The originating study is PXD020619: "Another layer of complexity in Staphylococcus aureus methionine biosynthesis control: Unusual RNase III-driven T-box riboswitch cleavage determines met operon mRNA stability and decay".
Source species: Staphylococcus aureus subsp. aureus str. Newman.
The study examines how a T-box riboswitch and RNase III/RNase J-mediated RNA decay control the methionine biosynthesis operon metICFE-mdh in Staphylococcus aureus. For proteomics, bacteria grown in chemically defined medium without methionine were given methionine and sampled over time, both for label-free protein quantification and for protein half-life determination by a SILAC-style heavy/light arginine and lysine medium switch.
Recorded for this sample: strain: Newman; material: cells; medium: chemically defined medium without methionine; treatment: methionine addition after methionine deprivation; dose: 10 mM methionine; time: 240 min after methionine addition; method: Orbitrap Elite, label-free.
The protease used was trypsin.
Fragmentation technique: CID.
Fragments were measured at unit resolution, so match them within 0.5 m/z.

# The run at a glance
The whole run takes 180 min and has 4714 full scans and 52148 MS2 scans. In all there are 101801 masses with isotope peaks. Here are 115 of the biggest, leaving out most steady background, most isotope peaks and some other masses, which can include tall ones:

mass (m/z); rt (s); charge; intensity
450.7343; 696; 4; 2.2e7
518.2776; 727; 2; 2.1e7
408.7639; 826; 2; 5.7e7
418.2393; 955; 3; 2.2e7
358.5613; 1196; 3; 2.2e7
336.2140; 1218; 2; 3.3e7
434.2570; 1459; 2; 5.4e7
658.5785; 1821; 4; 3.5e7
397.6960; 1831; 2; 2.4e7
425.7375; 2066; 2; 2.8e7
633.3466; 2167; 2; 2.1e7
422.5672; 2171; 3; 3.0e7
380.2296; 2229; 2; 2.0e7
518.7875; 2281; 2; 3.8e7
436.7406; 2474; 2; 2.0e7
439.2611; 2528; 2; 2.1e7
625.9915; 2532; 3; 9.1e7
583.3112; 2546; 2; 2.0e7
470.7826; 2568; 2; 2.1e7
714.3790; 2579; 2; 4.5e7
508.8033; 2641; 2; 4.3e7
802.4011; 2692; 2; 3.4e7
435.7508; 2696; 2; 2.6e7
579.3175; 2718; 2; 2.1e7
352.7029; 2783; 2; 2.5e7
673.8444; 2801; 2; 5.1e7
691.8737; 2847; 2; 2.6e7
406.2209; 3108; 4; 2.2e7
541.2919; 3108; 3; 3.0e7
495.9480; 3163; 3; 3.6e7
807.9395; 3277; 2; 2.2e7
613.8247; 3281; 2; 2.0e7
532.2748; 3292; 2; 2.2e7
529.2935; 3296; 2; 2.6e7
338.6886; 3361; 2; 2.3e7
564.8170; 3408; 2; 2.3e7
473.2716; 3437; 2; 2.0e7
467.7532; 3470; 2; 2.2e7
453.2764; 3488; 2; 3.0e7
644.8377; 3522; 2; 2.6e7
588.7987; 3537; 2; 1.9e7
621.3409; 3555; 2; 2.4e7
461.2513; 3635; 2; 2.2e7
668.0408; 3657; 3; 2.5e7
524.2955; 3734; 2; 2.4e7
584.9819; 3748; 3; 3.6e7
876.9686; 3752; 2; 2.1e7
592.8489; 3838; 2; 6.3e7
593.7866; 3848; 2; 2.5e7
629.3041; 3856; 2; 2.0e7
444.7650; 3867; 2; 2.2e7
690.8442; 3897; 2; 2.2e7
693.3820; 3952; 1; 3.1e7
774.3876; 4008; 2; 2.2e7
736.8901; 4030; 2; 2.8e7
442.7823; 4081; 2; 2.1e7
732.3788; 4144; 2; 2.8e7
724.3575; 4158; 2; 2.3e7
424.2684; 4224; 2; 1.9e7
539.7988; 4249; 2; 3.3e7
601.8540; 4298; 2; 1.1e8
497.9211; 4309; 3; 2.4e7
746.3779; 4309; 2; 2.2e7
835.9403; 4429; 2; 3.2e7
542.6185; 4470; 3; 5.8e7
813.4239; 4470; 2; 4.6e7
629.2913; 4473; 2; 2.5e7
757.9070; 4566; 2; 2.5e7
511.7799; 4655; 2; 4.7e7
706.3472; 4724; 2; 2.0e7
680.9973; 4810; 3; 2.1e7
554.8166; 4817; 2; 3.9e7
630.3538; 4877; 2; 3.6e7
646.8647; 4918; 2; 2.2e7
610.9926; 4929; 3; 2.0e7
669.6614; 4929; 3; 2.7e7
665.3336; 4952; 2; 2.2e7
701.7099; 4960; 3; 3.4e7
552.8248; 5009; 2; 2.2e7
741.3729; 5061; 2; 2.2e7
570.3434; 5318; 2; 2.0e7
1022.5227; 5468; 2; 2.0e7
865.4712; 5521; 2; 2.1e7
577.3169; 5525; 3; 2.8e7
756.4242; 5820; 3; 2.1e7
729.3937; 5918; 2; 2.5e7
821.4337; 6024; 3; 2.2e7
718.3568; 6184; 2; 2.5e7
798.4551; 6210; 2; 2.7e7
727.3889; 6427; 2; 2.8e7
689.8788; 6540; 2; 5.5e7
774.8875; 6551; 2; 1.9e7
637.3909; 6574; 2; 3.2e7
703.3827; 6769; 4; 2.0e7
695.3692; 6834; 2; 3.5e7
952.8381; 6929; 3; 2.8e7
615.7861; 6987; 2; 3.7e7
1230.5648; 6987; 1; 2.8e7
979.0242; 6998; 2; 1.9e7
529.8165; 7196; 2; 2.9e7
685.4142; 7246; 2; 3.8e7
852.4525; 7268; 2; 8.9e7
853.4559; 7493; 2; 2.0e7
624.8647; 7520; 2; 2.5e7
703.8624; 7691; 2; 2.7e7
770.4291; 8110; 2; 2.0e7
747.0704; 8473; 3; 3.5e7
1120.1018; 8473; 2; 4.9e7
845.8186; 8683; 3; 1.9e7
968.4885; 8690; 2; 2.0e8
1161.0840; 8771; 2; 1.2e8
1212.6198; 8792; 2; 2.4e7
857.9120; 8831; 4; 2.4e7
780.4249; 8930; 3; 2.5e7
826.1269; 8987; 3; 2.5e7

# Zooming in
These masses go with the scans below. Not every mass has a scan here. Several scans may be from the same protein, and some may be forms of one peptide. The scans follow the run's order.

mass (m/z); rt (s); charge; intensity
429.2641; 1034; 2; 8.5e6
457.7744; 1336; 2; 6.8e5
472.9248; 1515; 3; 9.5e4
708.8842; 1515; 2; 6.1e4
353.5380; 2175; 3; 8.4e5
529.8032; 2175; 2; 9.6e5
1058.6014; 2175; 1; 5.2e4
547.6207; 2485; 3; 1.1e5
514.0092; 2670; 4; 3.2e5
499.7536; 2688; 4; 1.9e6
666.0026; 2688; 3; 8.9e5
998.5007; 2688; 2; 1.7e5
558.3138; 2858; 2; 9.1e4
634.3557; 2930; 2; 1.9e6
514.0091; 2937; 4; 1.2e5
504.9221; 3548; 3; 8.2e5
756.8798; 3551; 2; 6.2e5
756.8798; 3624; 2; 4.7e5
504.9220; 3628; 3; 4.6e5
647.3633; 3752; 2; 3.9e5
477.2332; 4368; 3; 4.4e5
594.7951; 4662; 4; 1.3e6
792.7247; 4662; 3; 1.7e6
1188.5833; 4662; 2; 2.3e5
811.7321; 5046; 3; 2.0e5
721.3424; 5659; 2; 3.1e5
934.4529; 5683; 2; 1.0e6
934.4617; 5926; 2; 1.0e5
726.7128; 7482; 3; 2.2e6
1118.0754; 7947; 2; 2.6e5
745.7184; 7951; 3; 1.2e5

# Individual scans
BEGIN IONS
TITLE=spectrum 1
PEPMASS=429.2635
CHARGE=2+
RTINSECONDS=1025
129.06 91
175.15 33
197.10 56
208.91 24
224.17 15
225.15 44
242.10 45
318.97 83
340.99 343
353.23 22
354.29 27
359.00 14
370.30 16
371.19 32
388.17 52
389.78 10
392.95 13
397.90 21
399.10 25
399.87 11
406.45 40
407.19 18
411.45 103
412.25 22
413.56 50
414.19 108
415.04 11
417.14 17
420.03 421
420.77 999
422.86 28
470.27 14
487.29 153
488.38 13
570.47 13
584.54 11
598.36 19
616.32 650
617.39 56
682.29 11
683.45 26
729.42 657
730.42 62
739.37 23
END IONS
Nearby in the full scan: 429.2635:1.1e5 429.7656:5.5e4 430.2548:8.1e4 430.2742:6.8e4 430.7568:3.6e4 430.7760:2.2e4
Identified fragments:
y(1)	175.15
b(2)-NH3	225.15
b(2)	242.10
b(3)-H2O	353.23
b(3)-NH3	354.29
y(3)	388.17
precursor-H2O 2+	420.03
y(4)	487.29
y(4) iso1	488.38
y(5)	616.32
y(5) iso1	617.39
b(6)	683.45
y(6)	729.42
y(6) iso1	730.42
Best match: KLEVNVR
Estimated confidence: fairly high
Not ruled out: none in contention

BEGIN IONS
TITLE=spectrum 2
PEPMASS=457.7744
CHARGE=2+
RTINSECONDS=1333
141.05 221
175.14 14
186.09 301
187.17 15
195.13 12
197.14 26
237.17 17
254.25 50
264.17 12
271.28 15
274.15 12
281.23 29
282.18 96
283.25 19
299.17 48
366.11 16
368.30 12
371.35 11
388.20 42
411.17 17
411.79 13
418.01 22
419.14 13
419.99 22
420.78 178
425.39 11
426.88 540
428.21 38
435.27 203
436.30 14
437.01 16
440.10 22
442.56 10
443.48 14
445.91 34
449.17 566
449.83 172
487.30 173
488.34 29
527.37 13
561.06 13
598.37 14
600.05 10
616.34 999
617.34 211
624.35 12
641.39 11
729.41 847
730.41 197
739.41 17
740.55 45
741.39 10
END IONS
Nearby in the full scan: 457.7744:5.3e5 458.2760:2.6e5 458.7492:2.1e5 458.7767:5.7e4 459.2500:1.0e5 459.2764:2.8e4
Compared with scan 1, this peptide measures about 57.02 Da heavier. Shared peaks include scan 1's y(3), y(4), y(5) and y(6). Shifted by that mass: scan 1's b(2) to 299.17, b(6) to 740.55.
Identified fragments:
b(2)-H2O	281.23
b(2)-NH3	282.18
b(2)	299.17
y(3)	388.20
b(3)	428.21
precursor-H2O 2+	449.17
y(4)	487.30
y(4) iso1	488.34
y(5)	616.34
y(5) iso1	617.34
y(6)	729.41
y(6) iso1	730.41
b(6)	740.55
b(6) iso1	741.39
Best match: K(+57.02)LEVNVR
Estimated confidence: low
Not ruled out: (+57.02)-KLEVNVR (very low)

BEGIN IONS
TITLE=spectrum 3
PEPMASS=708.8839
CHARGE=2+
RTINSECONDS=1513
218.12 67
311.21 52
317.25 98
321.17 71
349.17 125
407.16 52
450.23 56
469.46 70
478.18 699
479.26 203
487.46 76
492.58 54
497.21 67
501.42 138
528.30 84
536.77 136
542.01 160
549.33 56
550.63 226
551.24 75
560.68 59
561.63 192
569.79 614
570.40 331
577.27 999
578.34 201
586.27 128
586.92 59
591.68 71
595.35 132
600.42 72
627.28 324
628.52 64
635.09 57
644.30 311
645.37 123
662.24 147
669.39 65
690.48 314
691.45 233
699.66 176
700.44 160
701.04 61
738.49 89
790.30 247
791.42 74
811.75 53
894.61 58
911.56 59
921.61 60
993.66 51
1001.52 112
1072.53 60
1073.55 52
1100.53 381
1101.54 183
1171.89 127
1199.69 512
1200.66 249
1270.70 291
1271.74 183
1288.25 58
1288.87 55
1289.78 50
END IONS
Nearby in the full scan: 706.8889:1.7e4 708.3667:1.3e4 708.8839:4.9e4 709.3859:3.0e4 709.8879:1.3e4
Identified fragments:
y(2)	218.12
y(3)	317.25
b(3)	407.16
a(4)	478.18
b(8) 2+	501.42
y(10) 2+	569.79
y(6)	627.28
b(5)-H2O	644.30
b(5)	662.24
precursor-H2O 2+	699.66
y(7)-NH3	738.49
b(6)	790.30
b(6) iso1	791.42
y(8)-NH3	894.61
y(8)	911.56
y(9)-NH3	993.66
b(8)	1001.52
a(9)	1072.53
b(9)	1100.53
b(9) iso1	1101.54
b(10)	1199.69
b(10) iso1	1200.66
b(11)	1270.70
b(11) iso1	1271.74
Best match: YDQVRQPNVVAK
Estimated confidence: high
Not ruled out: none in contention

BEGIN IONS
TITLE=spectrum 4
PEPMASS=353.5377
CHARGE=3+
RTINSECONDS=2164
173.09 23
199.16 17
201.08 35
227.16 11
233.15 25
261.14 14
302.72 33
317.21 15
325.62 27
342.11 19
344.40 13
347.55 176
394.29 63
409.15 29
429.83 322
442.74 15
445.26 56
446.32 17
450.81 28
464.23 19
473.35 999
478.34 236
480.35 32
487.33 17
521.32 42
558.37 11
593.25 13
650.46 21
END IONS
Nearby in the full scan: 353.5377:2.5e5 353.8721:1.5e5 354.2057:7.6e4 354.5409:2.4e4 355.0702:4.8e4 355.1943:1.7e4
Identified fragments:
a(2)	173.09
b(2)	201.08
y(6) 2+	325.62
precursor-H2O 3+	347.55
y(7) 2+	394.29
b(4)	409.15
y(8) 2+	429.83
y(9) 2+	473.35
y(5)	487.33
y(6)	650.46
Best match: LSAHYGLGLK
Estimated confidence: high
Not ruled out: none in contention

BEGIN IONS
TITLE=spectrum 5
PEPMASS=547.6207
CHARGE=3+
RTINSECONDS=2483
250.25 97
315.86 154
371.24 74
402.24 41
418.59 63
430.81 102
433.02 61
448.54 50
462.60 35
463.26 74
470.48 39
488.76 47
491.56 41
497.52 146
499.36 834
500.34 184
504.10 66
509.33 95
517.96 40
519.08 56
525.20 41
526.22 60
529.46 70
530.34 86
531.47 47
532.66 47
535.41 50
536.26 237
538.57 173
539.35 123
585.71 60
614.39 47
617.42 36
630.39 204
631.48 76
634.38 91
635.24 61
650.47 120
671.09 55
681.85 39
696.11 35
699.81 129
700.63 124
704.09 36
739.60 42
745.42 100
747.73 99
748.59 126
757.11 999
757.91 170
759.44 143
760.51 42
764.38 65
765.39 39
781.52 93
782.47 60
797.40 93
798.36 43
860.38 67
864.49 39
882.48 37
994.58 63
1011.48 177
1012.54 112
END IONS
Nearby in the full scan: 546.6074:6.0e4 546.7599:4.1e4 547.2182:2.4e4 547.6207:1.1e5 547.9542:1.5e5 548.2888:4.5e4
Identified fragments:
y(4) 2+	250.25
y(5) 2+	315.86
y(3)	402.24
y(7) 2+	430.81
y(4)	499.36
y(4) iso1	500.34
y(5)	630.39
y(5) iso1	631.48
b(5)	634.38
y(10) 2+	650.47
y(11) 2+	699.81
y(12) 2+	757.11
y(6)	759.44
y(6) iso1	760.51
b(6)-NH3	764.38
b(6)-NH3 iso1	765.39
b(6)	781.52
b(6) iso1	782.47
b(7)-H2O	864.49
b(7)	882.48
b(8)	1011.48
b(8) iso1	1012.54
Best match: KNVEYFTEMPVRK
Estimated confidence: high
Not ruled out: none in contention

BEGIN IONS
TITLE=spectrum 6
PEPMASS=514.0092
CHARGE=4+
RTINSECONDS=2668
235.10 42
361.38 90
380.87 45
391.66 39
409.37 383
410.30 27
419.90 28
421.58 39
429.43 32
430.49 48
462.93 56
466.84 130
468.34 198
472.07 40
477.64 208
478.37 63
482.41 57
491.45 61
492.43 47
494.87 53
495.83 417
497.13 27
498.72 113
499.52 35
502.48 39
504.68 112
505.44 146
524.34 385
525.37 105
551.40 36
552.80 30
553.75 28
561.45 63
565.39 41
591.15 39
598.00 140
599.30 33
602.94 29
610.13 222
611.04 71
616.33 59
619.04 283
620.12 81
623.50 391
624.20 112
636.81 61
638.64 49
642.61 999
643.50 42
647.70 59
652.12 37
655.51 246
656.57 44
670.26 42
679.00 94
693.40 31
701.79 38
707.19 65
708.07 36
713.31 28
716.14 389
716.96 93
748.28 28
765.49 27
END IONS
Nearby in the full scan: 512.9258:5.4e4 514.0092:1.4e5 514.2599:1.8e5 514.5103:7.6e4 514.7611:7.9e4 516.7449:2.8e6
Identified fragments: none made
Best match: unassigned

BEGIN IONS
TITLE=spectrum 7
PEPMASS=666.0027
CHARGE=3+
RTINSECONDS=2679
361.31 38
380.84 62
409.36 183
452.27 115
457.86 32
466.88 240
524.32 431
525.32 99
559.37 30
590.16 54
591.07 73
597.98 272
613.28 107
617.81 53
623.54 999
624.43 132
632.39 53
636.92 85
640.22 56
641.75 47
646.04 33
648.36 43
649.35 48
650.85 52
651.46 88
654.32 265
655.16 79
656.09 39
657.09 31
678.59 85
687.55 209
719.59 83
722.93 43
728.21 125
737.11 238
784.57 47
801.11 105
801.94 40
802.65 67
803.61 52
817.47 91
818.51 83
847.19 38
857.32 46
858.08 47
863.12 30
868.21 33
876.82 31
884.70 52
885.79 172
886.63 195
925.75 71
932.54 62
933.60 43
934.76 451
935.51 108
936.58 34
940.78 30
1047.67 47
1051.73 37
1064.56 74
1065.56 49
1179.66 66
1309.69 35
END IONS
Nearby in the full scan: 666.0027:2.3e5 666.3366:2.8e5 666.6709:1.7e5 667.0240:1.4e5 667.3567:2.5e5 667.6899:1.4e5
Identified fragments:
y(3)	361.31
y(6) 2+	380.84
y(7) 2+	409.36
y(4) or y(9) 2+	524.32
b(5)	559.37
y(10) 2+	597.98
y(5)	623.54
y(5) iso1	624.43
b(12)-H2O 2+	678.59
b(6) or b(12) 2+	687.55
y(12) 2+	719.59
b(13)-H2O 2+	728.21
b(13) 2+	737.11
b(7)-H2O	784.57
y(13) 2+	801.11
b(7)	802.65
y(7)	817.47
b(15) 2+	868.21
y(15) 2+	885.79
y(8)	932.54
y(8) iso1	933.60
y(16) 2+	934.76
b(9)	1064.56
b(9) iso1	1065.56
b(10)	1179.66
y(11)	1309.69
Best match: KPGLYKDFDDGHVYVSR
Estimated confidence: high
Not ruled out: none in contention

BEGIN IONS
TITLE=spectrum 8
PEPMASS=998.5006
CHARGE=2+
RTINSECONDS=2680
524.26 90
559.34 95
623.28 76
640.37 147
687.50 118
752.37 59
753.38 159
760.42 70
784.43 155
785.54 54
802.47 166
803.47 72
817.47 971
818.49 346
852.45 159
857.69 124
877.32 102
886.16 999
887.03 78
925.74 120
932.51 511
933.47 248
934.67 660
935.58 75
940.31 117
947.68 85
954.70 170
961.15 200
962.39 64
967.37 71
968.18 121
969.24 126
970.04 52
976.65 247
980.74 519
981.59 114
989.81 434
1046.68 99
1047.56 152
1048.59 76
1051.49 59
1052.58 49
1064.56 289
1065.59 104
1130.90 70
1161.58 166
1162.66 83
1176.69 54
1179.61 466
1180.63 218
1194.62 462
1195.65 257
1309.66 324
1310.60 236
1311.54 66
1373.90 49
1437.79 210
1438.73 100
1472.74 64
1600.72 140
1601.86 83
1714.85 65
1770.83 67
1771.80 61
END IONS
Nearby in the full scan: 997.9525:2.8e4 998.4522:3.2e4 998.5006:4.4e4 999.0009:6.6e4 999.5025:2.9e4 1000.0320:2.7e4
Same neutral mass as scan 7, in a different charge state and at about the same time. Recurring here: that scan's b(9), b(10), y(5), y(7), y(8), y(11), y(15) 2+ and y(16) 2+.
Identified fragments:
y(4) or y(9) 2+	524.26
b(5)	559.34
y(5)	623.28
b(6)	687.50
y(6)	760.42
b(7)-H2O	784.43
b(7)	802.47
b(7) iso1	803.47
y(7)	817.47
y(7) iso1	818.49
y(14) 2+	857.69
y(15) 2+	886.16
y(8)	932.51
y(8) iso1	933.47
y(16) 2+	934.67
precursor-H2O 2+	989.81
y(9)	1047.56
y(9) iso1	1048.59
b(9)	1064.56
b(9) iso1	1065.59
b(10)-H2O	1161.58
b(10)-H2O iso1	1162.66
y(10)-H2O	1176.69
b(10)	1179.61
b(10) iso1	1180.63
y(10)	1194.62
y(10) iso1	1195.65
y(11)	1309.66
y(11) iso1	1310.60
y(12)	1437.79
y(12) iso1	1438.73
b(13)	1472.74
y(13)	1600.72
y(13) iso1	1601.86
y(15)	1770.83
y(15) iso1	1771.80
Best match: KPGLYKDFDDGHVYVSR
Estimated confidence: high
Not ruled out: none in contention

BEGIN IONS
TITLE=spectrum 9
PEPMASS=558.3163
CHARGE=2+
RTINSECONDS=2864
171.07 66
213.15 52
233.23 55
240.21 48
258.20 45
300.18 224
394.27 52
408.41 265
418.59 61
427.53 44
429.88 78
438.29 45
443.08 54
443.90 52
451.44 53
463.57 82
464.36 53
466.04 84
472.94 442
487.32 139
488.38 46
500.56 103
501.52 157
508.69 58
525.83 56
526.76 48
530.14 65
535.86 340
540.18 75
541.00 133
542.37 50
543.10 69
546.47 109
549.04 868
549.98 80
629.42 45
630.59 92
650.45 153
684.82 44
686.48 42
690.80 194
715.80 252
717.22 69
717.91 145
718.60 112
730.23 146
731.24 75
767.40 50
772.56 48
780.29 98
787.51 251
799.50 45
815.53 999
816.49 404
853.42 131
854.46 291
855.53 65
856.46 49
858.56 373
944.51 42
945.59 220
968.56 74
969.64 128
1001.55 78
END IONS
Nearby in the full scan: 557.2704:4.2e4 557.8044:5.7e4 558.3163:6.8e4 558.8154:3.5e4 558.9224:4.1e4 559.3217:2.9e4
Compared with scan 4, this peptide measures about 57.03 Da heavier. Shared peaks include that scan's y(5), y(6), y(7) 2+ and y(8) 2+. Moved by the same mass: scan 4's b(2) to 258.20.
Identified fragments:
b(1)	171.07
b(2)-H2O	240.21
b(2)	258.20
y(3)-NH3	300.18
y(7) 2+	394.27
y(8) 2+	429.88
a(4)	438.29
y(5)	487.32
y(5) iso1	488.38
precursor-H2O 2+	549.04
b(5)	629.42
y(6)	650.45
b(6)	686.48
y(7)	787.51
b(7)	799.50
b(8)	856.46
y(8)	858.56
y(9)	945.59
b(9)	969.64
Best match: (+57.02)-LSAHYGLGLK
Estimated confidence: medium
Not ruled out: none in contention

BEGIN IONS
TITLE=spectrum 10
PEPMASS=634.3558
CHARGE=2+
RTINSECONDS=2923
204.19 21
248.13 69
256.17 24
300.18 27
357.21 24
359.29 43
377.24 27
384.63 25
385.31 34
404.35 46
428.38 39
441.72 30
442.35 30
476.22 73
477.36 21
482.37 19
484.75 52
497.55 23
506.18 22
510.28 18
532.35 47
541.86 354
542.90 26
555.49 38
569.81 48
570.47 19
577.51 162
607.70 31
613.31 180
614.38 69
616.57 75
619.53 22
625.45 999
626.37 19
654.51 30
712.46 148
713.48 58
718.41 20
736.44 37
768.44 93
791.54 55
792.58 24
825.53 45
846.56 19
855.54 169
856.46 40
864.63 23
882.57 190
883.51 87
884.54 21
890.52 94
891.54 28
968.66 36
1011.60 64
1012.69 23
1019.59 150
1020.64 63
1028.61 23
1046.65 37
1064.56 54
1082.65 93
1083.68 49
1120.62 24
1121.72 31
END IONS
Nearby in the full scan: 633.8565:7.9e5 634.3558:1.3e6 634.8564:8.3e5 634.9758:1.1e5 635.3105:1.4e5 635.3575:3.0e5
Identified fragments:
y(2)	204.19
b(3)	300.18
a(4)	385.31
y(4)	404.35
b(5)-H2O	482.37
y(5)	532.35
y(6)-H2O	613.31
precursor-H2O 2+	625.45
b(7)-H2O	718.41
b(7)	736.44
y(7)	768.44
b(8)-H2O	846.56
y(8)	855.54
y(8) iso1	856.46
b(8)	864.63
y(9)	968.66
b(10)-H2O	1046.65
y(11)-H2O	1120.62
Best match: EGLLSHVQTVGK
Estimated confidence: fairly high
Not ruled out: none in contention

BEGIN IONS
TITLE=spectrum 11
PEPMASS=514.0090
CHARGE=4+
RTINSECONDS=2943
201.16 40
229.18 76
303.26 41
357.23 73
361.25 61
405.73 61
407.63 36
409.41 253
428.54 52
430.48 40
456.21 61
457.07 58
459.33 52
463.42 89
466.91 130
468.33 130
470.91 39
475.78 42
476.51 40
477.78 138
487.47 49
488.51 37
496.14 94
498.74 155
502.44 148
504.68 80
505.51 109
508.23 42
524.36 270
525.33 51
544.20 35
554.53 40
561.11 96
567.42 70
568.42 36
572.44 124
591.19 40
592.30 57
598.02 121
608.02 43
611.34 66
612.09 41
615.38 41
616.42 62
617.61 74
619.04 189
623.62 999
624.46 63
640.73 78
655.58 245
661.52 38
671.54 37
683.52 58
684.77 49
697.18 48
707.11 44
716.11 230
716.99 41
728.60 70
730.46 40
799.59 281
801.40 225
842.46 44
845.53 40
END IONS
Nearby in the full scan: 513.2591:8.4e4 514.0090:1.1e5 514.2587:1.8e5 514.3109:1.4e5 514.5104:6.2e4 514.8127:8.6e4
Identified fragments:
y(3)	361.25
y(7) 2+	409.41
y(8) 2+	466.91
b(12) 3+	477.78
y(4) or y(9) 2+	524.36
b(9) 2+	561.11
y(10) 2+	598.02
b(5)	616.42
b(10) 2+	619.04
y(16) 3+ or y(5)	623.62
y(11) 2+	655.58
b(12) 2+	716.11
Best match: (+57.02)-KPGLYKDFDDGHVYVSR
Estimated confidence: low
Not ruled out: K(+57.02)PGLYKDFDDGHVYVSR (very low)

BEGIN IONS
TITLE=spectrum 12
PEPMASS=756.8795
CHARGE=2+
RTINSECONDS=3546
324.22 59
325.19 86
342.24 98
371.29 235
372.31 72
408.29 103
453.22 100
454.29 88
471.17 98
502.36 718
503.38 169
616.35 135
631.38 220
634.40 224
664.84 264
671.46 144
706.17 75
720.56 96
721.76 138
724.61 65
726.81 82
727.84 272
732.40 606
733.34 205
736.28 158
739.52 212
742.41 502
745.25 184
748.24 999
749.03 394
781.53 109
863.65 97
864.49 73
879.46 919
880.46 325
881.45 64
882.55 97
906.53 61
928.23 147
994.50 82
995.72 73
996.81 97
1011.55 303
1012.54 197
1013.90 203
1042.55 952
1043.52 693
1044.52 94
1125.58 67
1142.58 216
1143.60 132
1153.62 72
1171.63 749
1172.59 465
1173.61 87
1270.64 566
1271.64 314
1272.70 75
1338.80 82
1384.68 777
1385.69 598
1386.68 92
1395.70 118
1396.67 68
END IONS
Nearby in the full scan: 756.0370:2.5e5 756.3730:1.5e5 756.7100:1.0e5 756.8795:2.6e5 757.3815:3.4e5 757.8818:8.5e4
Relative to scan 5, this peptide measures about 128.10 Da lighter. The peaks in common include that scan's b(5), b(6), b(7) and b(8). Moved by the same mass: that scan's y(4) to 371.29 (y(3) here), y(5) to 502.36 (y(4) here), y(6) to 631.38 (y(5) here).
Identified fragments:
b(3)-H2O	324.22
b(3)-NH3	325.19
b(3)	342.24
y(3)	371.29
y(3) iso1	372.31
b(4)-H2O	453.22
b(4)	471.17
y(4)	502.36
y(4) iso1	503.38
b(5)-H2O	616.35
y(5)	631.38
b(5)	634.40
y(6)	732.40
y(6) iso1	733.34
precursor-H2O 2+	748.24
b(6)	781.53
y(7)	879.46
y(7) iso1	880.46
b(7)	882.55
b(8)-NH3	994.50
b(8)	1011.55
b(8) iso1	1012.54
y(8)	1042.55
y(8) iso1	1043.52
b(9)-NH3	1125.58
b(9)	1142.58
b(9) iso1	1143.60
y(9)-H2O	1153.62
y(9)	1171.63
y(9) iso1	1172.59
y(10)	1270.64
y(10) iso1	1271.64
b(11)	1338.80
y(11)	1384.68
y(11) iso1	1385.69
Best match: KNVEYFTEMPVR
Estimated confidence: high
Not ruled out: none in contention

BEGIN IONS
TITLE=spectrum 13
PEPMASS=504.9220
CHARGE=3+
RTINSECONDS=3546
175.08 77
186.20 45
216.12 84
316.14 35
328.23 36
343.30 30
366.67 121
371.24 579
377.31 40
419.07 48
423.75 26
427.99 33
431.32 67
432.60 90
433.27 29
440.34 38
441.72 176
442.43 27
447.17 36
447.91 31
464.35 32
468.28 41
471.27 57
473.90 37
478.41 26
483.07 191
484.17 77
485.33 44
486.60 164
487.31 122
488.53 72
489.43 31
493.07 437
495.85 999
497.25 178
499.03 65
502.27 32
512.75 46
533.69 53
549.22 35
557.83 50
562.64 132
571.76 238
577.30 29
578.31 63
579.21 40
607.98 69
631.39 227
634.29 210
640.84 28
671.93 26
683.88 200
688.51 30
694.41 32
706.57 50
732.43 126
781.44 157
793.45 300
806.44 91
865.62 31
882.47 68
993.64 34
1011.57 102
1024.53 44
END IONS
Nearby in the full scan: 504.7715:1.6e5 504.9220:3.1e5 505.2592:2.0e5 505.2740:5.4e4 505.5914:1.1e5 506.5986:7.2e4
The same neutral mass as scan 12, in a different charge state and at about the same time. Recurring here: scan 12's b(5), b(6), b(7), b(8), y(3), y(4), y(5) and y(6).
Identified fragments:
y(1)	175.08
y(3) 2+	186.20
y(6) 2+	366.67
y(3)	371.24
y(7) 2+	440.34
b(7) 2+	441.72
b(4)	471.27
b(8)-H2O 2+	497.25
y(4)	502.27
b(9) 2+	571.76
y(5)	631.39
b(5)	634.29
y(11)-H2O 2+	683.88
y(6)	732.43
b(6)	781.44
b(7)	882.47
b(8)	1011.57
y(8)-H2O	1024.53
Best match: KNVEYFTEMPVR
Estimated confidence: high
Not ruled out: none in contention

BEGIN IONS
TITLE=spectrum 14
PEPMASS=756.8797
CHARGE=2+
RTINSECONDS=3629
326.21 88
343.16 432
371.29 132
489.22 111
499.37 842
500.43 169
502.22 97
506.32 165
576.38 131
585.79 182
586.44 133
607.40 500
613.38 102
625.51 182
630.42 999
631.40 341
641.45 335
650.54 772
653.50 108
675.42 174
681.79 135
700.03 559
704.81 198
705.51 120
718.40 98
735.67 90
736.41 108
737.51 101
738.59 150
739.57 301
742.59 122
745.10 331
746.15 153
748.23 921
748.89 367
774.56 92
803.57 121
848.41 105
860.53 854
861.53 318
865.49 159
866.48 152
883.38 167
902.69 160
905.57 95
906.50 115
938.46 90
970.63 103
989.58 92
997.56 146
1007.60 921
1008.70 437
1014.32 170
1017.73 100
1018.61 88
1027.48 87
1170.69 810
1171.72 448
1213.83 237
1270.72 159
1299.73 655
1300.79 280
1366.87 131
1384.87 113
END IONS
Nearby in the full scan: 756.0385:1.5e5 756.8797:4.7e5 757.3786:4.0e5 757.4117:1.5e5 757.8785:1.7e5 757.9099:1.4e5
Relative to scan 5, the neutral mass is about 128.10 Da lighter. Shared peaks include scan 5's y(4), y(5), y(10) 2+ and y(11) 2+. Shifted by that mass: scan 5's b(5) to 506.32 (b(4) here), b(8) to 883.38 (b(7) here).
Identified fragments:
b(3)-NH3	326.21
b(3)	343.16
b(4)-NH3	489.22
y(4)	499.37
y(4) iso1	500.43
b(4)	506.32
y(9) 2+	585.79
y(5)-NH3	613.38
y(5)	630.42
y(5) iso1	631.40
y(10) 2+	650.54
y(11) 2+	700.03
b(6)-H2O	736.41
precursor-H2O 2+	748.23
y(7)	860.53
y(7) iso1	861.53
b(7)-H2O	865.49
b(7)	883.38
y(8)-H2O	989.58
y(8)	1007.60
y(8) iso1	1008.70
y(9)	1170.69
y(9) iso1	1171.72
y(10)	1299.73
y(10) iso1	1300.79
Best match: NVEYFTEMPVRK
Estimated confidence: high
Not ruled out: none in contention

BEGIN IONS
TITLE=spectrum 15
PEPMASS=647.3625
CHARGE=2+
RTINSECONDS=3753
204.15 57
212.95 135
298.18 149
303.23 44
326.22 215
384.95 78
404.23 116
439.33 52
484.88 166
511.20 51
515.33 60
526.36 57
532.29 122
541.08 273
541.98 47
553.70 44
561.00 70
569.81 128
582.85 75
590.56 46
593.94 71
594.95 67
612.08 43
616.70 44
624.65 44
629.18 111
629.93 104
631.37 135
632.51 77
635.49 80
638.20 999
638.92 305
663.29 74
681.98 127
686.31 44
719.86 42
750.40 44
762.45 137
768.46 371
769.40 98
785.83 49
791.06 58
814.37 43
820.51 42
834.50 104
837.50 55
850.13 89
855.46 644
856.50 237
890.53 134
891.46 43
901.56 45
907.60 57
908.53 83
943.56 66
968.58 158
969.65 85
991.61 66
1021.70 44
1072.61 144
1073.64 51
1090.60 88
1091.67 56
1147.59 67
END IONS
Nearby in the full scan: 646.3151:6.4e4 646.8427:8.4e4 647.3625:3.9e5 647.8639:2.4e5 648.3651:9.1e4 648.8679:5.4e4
Compared with scan 10, this peptide measures about 26.01 Da heavier. The peaks in common include that scan's y(2), y(4), y(5), y(7), y(8) and y(9). Moved by the same mass: scan 10's b(3) to 326.22, b(7) to 762.45, b(8) to 890.53.
Identified fragments:
y(2)	204.15
b(2)	212.95
a(3)	298.18
y(3)	303.23
b(3)	326.22
y(4)	404.23
b(4)	439.33
y(9) 2+	484.88
y(5)-NH3	515.33
b(5)	526.36
y(5)	532.29
y(11) 2+	569.81
y(6)	631.37
precursor-H2O 2+	638.20
b(6)	663.29
y(7)-H2O	750.40
b(7)	762.45
y(7)	768.46
y(7) iso1	769.40
y(8)-H2O	837.50
y(8)	855.46
y(8) iso1	856.50
b(8)	890.53
b(8) iso1	891.46
y(9)	968.58
y(9) iso1	969.65
b(9)	991.61
b(10)-H2O	1072.61
b(10)	1090.60
b(10) iso1	1091.67
b(11)	1147.59
Best match: (+26.02)-EGLLSHVQTVGK
Estimated confidence: fairly high
Not ruled out: none in contention

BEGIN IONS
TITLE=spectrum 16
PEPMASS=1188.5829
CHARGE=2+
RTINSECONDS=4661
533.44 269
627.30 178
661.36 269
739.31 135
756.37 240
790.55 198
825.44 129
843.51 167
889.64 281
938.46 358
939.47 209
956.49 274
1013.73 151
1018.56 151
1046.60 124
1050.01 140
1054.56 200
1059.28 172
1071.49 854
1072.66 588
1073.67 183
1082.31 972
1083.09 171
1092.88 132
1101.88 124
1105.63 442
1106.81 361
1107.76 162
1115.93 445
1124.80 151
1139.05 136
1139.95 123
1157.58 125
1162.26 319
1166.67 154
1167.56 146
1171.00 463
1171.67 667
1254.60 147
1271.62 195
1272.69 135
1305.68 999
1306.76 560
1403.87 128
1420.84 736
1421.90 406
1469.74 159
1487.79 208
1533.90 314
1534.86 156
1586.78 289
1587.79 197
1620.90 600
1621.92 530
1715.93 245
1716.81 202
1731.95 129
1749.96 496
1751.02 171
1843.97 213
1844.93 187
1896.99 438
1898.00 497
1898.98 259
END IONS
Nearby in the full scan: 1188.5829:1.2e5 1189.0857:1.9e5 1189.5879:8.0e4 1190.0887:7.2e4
Identified fragments:
y(5)	533.44
b(5)	627.30
y(6)	661.36
b(6)-NH3	739.31
b(6)	756.37
y(7)	790.55
b(7)-H2O	825.44
b(7)	843.51
y(8)	889.64
b(8)-H2O	938.46
b(8)	956.49
y(18) 2+	1013.73
y(9)	1018.56
b(9)-NH3	1054.56
b(19) 2+	1059.28
b(9)	1071.49
b(9) iso1	1072.66
y(19) 2+	1082.31
y(10)	1105.63
y(10) iso1	1106.81
y(20) 2+	1139.05
b(10)-H2O	1166.67
b(11)-NH3	1254.60
b(11)	1271.62
b(11) iso1	1272.69
y(12)	1305.68
y(12) iso1	1306.76
y(13)	1420.84
y(13) iso1	1421.90
b(13)-H2O	1469.74
b(13)	1487.79
y(14)	1533.90
y(14) iso1	1534.86
b(14)	1586.78
b(14) iso1	1587.79
y(15)	1620.90
y(15) iso1	1621.92
b(15)	1715.93
b(15) iso1	1716.81
y(16)-H2O	1731.95
y(16)	1749.96
y(16) iso1	1751.02
b(16)	1843.97
b(16) iso1	1844.93
y(17)	1896.99
y(17) iso1	1898.00
Best match: VNHEFESLDLSSEVEKGESIK
Estimated confidence: high
Not ruled out: none in contention

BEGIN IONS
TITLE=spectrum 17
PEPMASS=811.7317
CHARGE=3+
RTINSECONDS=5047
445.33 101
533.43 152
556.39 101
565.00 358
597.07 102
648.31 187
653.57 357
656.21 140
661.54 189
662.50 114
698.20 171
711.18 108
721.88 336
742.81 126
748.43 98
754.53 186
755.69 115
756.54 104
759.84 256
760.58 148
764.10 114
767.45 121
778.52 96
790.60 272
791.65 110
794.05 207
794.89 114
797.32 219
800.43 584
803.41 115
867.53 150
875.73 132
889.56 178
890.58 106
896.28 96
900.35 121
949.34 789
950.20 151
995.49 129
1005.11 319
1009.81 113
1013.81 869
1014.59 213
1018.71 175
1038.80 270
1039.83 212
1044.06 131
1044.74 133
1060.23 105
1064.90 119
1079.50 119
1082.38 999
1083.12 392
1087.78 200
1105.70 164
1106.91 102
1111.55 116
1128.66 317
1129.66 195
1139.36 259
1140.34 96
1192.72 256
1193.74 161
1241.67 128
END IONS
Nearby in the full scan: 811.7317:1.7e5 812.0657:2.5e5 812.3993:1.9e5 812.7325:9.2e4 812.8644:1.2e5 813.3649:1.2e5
Identified fragments:
y(5)	533.43
b(9) 2+	565.00
y(11) 2+	597.07
y(12) 2+	653.57
y(6)	661.54
y(13) 2+	711.18
y(19) 3+	721.88
b(13)-H2O 2+	764.10
y(14) 2+	767.45
y(7)	790.60
y(7) iso1	791.65
y(16) 2+	875.73
y(8)	889.56
y(8) iso1	890.58
y(17) 2+	949.34
y(18) 2+	1013.81
y(9)	1018.71
b(18) 2+	1044.06
y(19) 2+	1082.38
b(19) 2+	1087.78
y(10)	1105.70
b(9)	1128.66
b(9) iso1	1129.66
y(20) 2+	1139.36
y(11)	1192.72
y(11) iso1	1193.74
b(10)	1241.67
Best match: (+57.02)-VNHEFESLDLSSEVEKGESIK
Estimated confidence: low
Not ruled out: VNH(+57.02)EFESLDLSSEVEKGESIK (very low); VNHE(+57.02)FESLDLSSEVEKGESIK (very low)

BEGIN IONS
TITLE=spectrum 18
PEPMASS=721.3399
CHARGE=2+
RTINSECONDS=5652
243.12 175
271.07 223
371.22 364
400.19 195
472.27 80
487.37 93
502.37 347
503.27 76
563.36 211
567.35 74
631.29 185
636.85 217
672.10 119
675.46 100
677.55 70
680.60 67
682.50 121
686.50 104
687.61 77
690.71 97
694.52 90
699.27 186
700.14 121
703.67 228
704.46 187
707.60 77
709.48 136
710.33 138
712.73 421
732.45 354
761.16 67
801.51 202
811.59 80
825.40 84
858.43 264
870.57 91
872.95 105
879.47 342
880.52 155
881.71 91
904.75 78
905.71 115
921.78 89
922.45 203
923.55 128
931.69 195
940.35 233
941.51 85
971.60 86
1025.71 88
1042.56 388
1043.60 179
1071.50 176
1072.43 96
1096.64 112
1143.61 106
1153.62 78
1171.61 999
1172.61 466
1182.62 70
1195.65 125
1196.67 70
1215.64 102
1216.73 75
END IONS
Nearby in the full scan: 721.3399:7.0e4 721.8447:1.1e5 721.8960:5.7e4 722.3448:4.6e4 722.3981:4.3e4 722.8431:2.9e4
Relative to scan 13, this peptide measures about 71.08 Da lighter. Recurring here: scan 13's y(3), y(4), y(5) and y(6). Shifted by that mass: that scan's b(4) to 400.19 (b(3) here), b(5) to 563.36 (b(4) here), b(6) to 710.33 (b(5) here), b(7) to 811.59 (b(6) here), b(8) to 940.35 (b(7) here).
Identified fragments:
a(2)	243.12
b(2)	271.07
y(3)	371.22
b(3)	400.19
y(4)	502.37
y(4) iso1	503.27
b(4)	563.36
y(5)	631.29
b(5)	710.33
precursor-H2O 2+	712.73
y(6)	732.45
b(6)	811.59
y(7)	879.47
y(7) iso1	880.52
b(7)-H2O	922.45
b(7)-H2O iso1	923.55
b(7)	940.35
b(7) iso1	941.51
y(8)	1042.56
y(8) iso1	1043.60
b(8)	1071.50
b(8) iso1	1072.43
y(9)-H2O	1153.62
y(9)	1171.61
y(9) iso1	1172.61
Best match: (+57.02)-NVEYFTEMPVR
Estimated confidence: medium
Not ruled out: none in contention

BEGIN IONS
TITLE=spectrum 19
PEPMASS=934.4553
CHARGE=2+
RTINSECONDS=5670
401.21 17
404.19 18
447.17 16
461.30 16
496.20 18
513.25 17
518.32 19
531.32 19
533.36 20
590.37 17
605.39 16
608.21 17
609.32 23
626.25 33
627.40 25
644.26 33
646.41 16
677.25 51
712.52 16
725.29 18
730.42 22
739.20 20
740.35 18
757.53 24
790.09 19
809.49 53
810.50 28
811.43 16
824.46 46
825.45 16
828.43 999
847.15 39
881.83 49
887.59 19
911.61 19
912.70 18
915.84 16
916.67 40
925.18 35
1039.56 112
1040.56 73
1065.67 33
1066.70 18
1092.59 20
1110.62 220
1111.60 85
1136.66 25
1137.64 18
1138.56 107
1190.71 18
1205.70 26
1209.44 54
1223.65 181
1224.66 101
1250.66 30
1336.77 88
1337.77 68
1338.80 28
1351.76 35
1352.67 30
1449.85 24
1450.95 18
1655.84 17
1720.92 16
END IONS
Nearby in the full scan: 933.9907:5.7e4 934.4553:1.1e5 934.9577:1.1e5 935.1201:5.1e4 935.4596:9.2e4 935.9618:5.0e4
Identified fragments:
y(4)	461.30
y(9) 2+	533.36
y(5)	590.37
y(6)	677.25
y(7)	824.46
y(7) iso1	825.45
y(15) 2+	847.15
precursor-H2O 2+	925.18
y(9)	1065.67
y(9) iso1	1066.70
y(10)	1136.66
y(10) iso1	1137.64
b(11)	1190.71
y(11)	1250.66
y(12)	1351.76
y(12) iso1	1352.67
Best match: SSIDITNAQLFSETQGR at M+1
Estimated confidence: very low
Not ruled out: SSIDITN(+0.98)AQLFSETQGR (very low)

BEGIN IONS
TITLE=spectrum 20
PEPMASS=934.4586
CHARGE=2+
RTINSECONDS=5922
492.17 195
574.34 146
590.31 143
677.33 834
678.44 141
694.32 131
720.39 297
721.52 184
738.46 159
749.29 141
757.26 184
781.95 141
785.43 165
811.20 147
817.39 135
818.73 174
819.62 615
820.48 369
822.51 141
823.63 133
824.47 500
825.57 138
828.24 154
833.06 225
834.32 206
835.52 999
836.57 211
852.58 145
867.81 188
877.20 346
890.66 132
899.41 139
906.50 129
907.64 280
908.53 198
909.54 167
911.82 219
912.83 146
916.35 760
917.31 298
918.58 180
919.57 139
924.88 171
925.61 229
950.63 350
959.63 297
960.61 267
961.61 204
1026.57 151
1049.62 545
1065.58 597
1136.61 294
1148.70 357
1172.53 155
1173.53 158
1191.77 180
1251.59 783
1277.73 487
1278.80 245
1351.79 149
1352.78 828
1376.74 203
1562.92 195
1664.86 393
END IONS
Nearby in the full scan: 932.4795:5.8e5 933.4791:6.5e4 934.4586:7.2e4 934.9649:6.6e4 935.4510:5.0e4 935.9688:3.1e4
Identified fragments:
y(5)	590.31
y(6)	677.33
y(6) iso1	678.44
b(8)-H2O	785.43
y(7)	824.47
y(7) iso1	825.57
precursor-H2O 2+	925.61
b(10)-H2O	1026.57
y(9)	1065.58
y(10)	1136.61
b(11)-H2O	1173.53
b(11)	1191.77
y(11)	1251.59
y(12)	1352.78
Best match: SSIDITN(+0.98)AQLFSETQGR
Estimated confidence: high
Not ruled out: none in contention

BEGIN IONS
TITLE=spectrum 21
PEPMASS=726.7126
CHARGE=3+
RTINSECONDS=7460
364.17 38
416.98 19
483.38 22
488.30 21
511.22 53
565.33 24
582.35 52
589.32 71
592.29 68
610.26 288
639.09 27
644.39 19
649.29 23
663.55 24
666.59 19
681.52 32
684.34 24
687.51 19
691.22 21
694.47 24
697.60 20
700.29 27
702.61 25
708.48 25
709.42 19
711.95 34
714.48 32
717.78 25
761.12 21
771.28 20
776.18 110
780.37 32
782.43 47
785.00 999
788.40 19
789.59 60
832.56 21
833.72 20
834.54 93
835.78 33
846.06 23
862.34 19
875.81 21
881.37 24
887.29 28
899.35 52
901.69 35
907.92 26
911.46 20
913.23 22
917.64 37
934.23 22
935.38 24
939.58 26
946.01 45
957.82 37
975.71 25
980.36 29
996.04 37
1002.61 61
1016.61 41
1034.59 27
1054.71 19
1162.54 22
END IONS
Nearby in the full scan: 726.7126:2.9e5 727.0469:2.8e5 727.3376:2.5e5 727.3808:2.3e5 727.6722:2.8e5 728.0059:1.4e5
Identified fragments:
b(3)	364.17
y(4)	488.30
b(4)	511.22
y(5)	589.32
b(5)-H2O	592.29
b(5)	610.26
y(14)-H2O 2+	776.18
y(14) 2+	785.00
y(7)	789.59
y(15) 2+	834.54
b(8)	935.38
b(17) 2+	946.01
y(9)	1016.61
b(9)	1034.59
b(10)	1162.54
Best match: TDFFVPNNVQVQSLTEAIR
Estimated confidence: high
Not ruled out: none in contention

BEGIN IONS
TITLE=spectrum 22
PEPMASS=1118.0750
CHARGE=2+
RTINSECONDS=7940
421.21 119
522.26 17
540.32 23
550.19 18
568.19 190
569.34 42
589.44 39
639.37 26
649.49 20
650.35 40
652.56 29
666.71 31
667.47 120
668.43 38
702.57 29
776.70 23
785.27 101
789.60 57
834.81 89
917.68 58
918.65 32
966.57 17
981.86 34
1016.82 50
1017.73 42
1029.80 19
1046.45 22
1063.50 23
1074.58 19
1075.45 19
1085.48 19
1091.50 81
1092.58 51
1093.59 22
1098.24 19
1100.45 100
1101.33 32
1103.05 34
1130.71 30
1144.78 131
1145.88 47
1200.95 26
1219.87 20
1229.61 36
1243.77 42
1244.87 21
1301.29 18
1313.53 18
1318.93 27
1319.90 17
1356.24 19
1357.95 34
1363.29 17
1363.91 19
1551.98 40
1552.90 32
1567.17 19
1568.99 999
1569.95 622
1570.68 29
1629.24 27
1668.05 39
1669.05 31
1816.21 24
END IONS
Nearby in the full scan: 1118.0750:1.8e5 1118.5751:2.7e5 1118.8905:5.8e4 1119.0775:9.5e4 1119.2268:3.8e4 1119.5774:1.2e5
Against scan 21, this peptide measures about 57.02 Da heavier. The peaks in common include that scan's y(5), y(7), y(9), y(14) 2+ and y(15) 2+. Moved by the same mass: that scan's b(3) to 421.21, b(4) to 568.19, b(5) to 667.47, b(9) to 1091.50.
Identified fragments:
b(3)	421.21
a(4)	540.32
b(4)	568.19
b(4) iso1	569.34
y(5)	589.44
a(5)	639.37
b(5)-H2O	649.49
b(5)	667.47
b(5) iso1	668.43
y(6)	702.57
y(14) 2+	785.27
y(7)	789.60
y(15) 2+	834.81
y(8)	917.68
y(8) iso1	918.65
y(17) 2+	981.86
y(9)	1016.82
b(9)-NH3	1074.58
b(9)	1091.50
b(9) iso1	1092.58
y(10)	1144.78
y(10) iso1	1145.88
y(11)	1243.77
y(11) iso1	1244.87
y(12)	1357.95
y(14)-NH3	1551.98
y(14)-NH3 iso1	1552.90
y(14)	1568.99
y(14) iso1	1569.95
y(15)	1668.05
y(15) iso1	1669.05
Best match: (+57.02)-TDFFVPNNVQVQSLTEAIR
Estimated confidence: low
Not ruled out: TD(+57.02)FFVPNNVQVQSLTEAIR (very low)

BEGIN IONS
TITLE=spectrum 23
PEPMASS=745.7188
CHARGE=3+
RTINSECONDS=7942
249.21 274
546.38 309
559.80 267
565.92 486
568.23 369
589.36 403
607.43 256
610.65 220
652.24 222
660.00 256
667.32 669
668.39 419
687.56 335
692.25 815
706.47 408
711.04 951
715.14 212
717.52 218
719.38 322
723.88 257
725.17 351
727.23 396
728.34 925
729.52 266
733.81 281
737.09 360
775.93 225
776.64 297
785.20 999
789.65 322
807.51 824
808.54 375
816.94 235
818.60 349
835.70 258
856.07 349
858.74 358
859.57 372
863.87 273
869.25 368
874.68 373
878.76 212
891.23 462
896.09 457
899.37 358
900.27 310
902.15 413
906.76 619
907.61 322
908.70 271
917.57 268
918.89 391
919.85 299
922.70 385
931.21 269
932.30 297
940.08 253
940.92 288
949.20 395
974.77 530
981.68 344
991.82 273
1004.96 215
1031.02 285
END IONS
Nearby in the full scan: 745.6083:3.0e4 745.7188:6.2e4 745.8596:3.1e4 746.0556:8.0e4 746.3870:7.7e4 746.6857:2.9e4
Identified fragments:
b(9) 2+	546.38
b(4)	568.23
y(5)	589.36
b(10) 2+	610.65
b(11) 2+	660.00
b(5)	667.32
b(12)-H2O 2+	715.14
b(12) 2+	723.88
y(14)-H2O 2+	775.93
y(14) 2+	785.20
y(7)	789.65
b(15) 2+	874.68
y(8)	917.57
b(17) 2+	974.77
y(17) 2+	981.68
b(18) 2+	1031.02
Best match: (+57.02)-TDFFVPNNVQVQSLTEAIR
Estimated confidence: low
Not ruled out: none in contention

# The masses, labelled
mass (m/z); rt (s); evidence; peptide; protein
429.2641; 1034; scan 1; KLEVNVR; Alkaline shock response membrane anchor protein AmaP (A0A0H3K9V4)
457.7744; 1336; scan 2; K(+57.02)LEVNVR (site uncertain); Alkaline shock response membrane anchor protein AmaP (A0A0H3K9V4)
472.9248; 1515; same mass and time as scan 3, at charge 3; YDQVRQPNVVAK; Alkaline shock response membrane anchor protein AmaP (A0A0H3K9V4)
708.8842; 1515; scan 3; YDQVRQPNVVAK; Alkaline shock response membrane anchor protein AmaP (A0A0H3K9V4)
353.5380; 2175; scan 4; LSAHYGLGLK; purL
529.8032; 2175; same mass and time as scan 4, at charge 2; LSAHYGLGLK; purL
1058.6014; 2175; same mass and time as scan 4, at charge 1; LSAHYGLGLK; purL
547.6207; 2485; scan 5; KNVEYFTEMPVRK; Alkaline shock response membrane anchor protein AmaP (A0A0H3K9V4)
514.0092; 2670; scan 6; unknown; -
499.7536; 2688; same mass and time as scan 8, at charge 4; KPGLYKDFDDGHVYVSR; Alkaline shock response membrane anchor protein AmaP (A0A0H3K9V4)
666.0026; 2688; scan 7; KPGLYKDFDDGHVYVSR; Alkaline shock response membrane anchor protein AmaP (A0A0H3K9V4)
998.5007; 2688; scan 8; KPGLYKDFDDGHVYVSR; Alkaline shock response membrane anchor protein AmaP (A0A0H3K9V4)
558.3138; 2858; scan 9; (+57.02)-LSAHYGLGLK (uncertain); purL, if the peptide is right
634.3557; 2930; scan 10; EGLLSHVQTVGK; purL
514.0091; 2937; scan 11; (+57.02)-KPGLYKDFDDGHVYVSR (only a guess); Alkaline shock response membrane anchor protein AmaP (A0A0H3K9V4), if the peptide is right
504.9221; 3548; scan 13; KNVEYFTEMPVR; Alkaline shock response membrane anchor protein AmaP (A0A0H3K9V4)
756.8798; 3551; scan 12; KNVEYFTEMPVR; Alkaline shock response membrane anchor protein AmaP (A0A0H3K9V4)
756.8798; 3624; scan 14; NVEYFTEMPVRK; Alkaline shock response membrane anchor protein AmaP (A0A0H3K9V4)
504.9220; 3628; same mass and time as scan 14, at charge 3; NVEYFTEMPVRK; Alkaline shock response membrane anchor protein AmaP (A0A0H3K9V4)
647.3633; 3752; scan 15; (+26.02)-EGLLSHVQTVGK; purL
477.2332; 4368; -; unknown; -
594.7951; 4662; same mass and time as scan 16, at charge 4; VNHEFESLDLSSEVEKGESIK; purL
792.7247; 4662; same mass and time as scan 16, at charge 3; VNHEFESLDLSSEVEKGESIK; purL
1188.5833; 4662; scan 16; VNHEFESLDLSSEVEKGESIK; purL
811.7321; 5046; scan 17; (+57.02)-VNHEFESLDLSSEVEKGESIK (only a guess); purL, if the peptide is right
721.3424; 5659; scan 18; (+57.02)-NVEYFTEMPVR (uncertain); Alkaline shock response membrane anchor protein AmaP (A0A0H3K9V4), if the peptide is right
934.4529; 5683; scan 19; SSIDITNAQLFSETQGR at M+1 (only a guess); purL, if the peptide is right
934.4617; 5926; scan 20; SSIDITN(+0.98)AQLFSETQGR; purL
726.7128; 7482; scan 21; TDFFVPNNVQVQSLTEAIR; Alkaline shock response membrane anchor protein AmaP (A0A0H3K9V4)
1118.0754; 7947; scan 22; (+57.02)-TDFFVPNNVQVQSLTEAIR (uncertain); Alkaline shock response membrane anchor protein AmaP (A0A0H3K9V4), if the peptide is right
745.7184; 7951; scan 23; (+57.02)-TDFFVPNNVQVQSLTEAIR (only a guess); Alkaline shock response membrane anchor protein AmaP (A0A0H3K9V4), if the peptide is right

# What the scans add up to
- Scans 1, 2, 3, 5, 7, 8, 12, 13, 14 and 21: 7 peptides of Alkaline shock response membrane anchor protein AmaP (NWMN_2088, A0A0H3K9V4). These scans cover residues 76-92, 106-117, 131-149 and 154-172 of its 182 residues. Scans 11, 18, 22 and 23 may belong here too.
- Scans 4, 10, 15, 16 and 20: 4 peptides of Phosphoribosylformylglycinamidine synthase subunit PurL (purL, A6QFS7). These scans cover residues 597-617, 622-633 and 643-669 of its 729 residues. Scans 9, 17 and 19 may belong here too.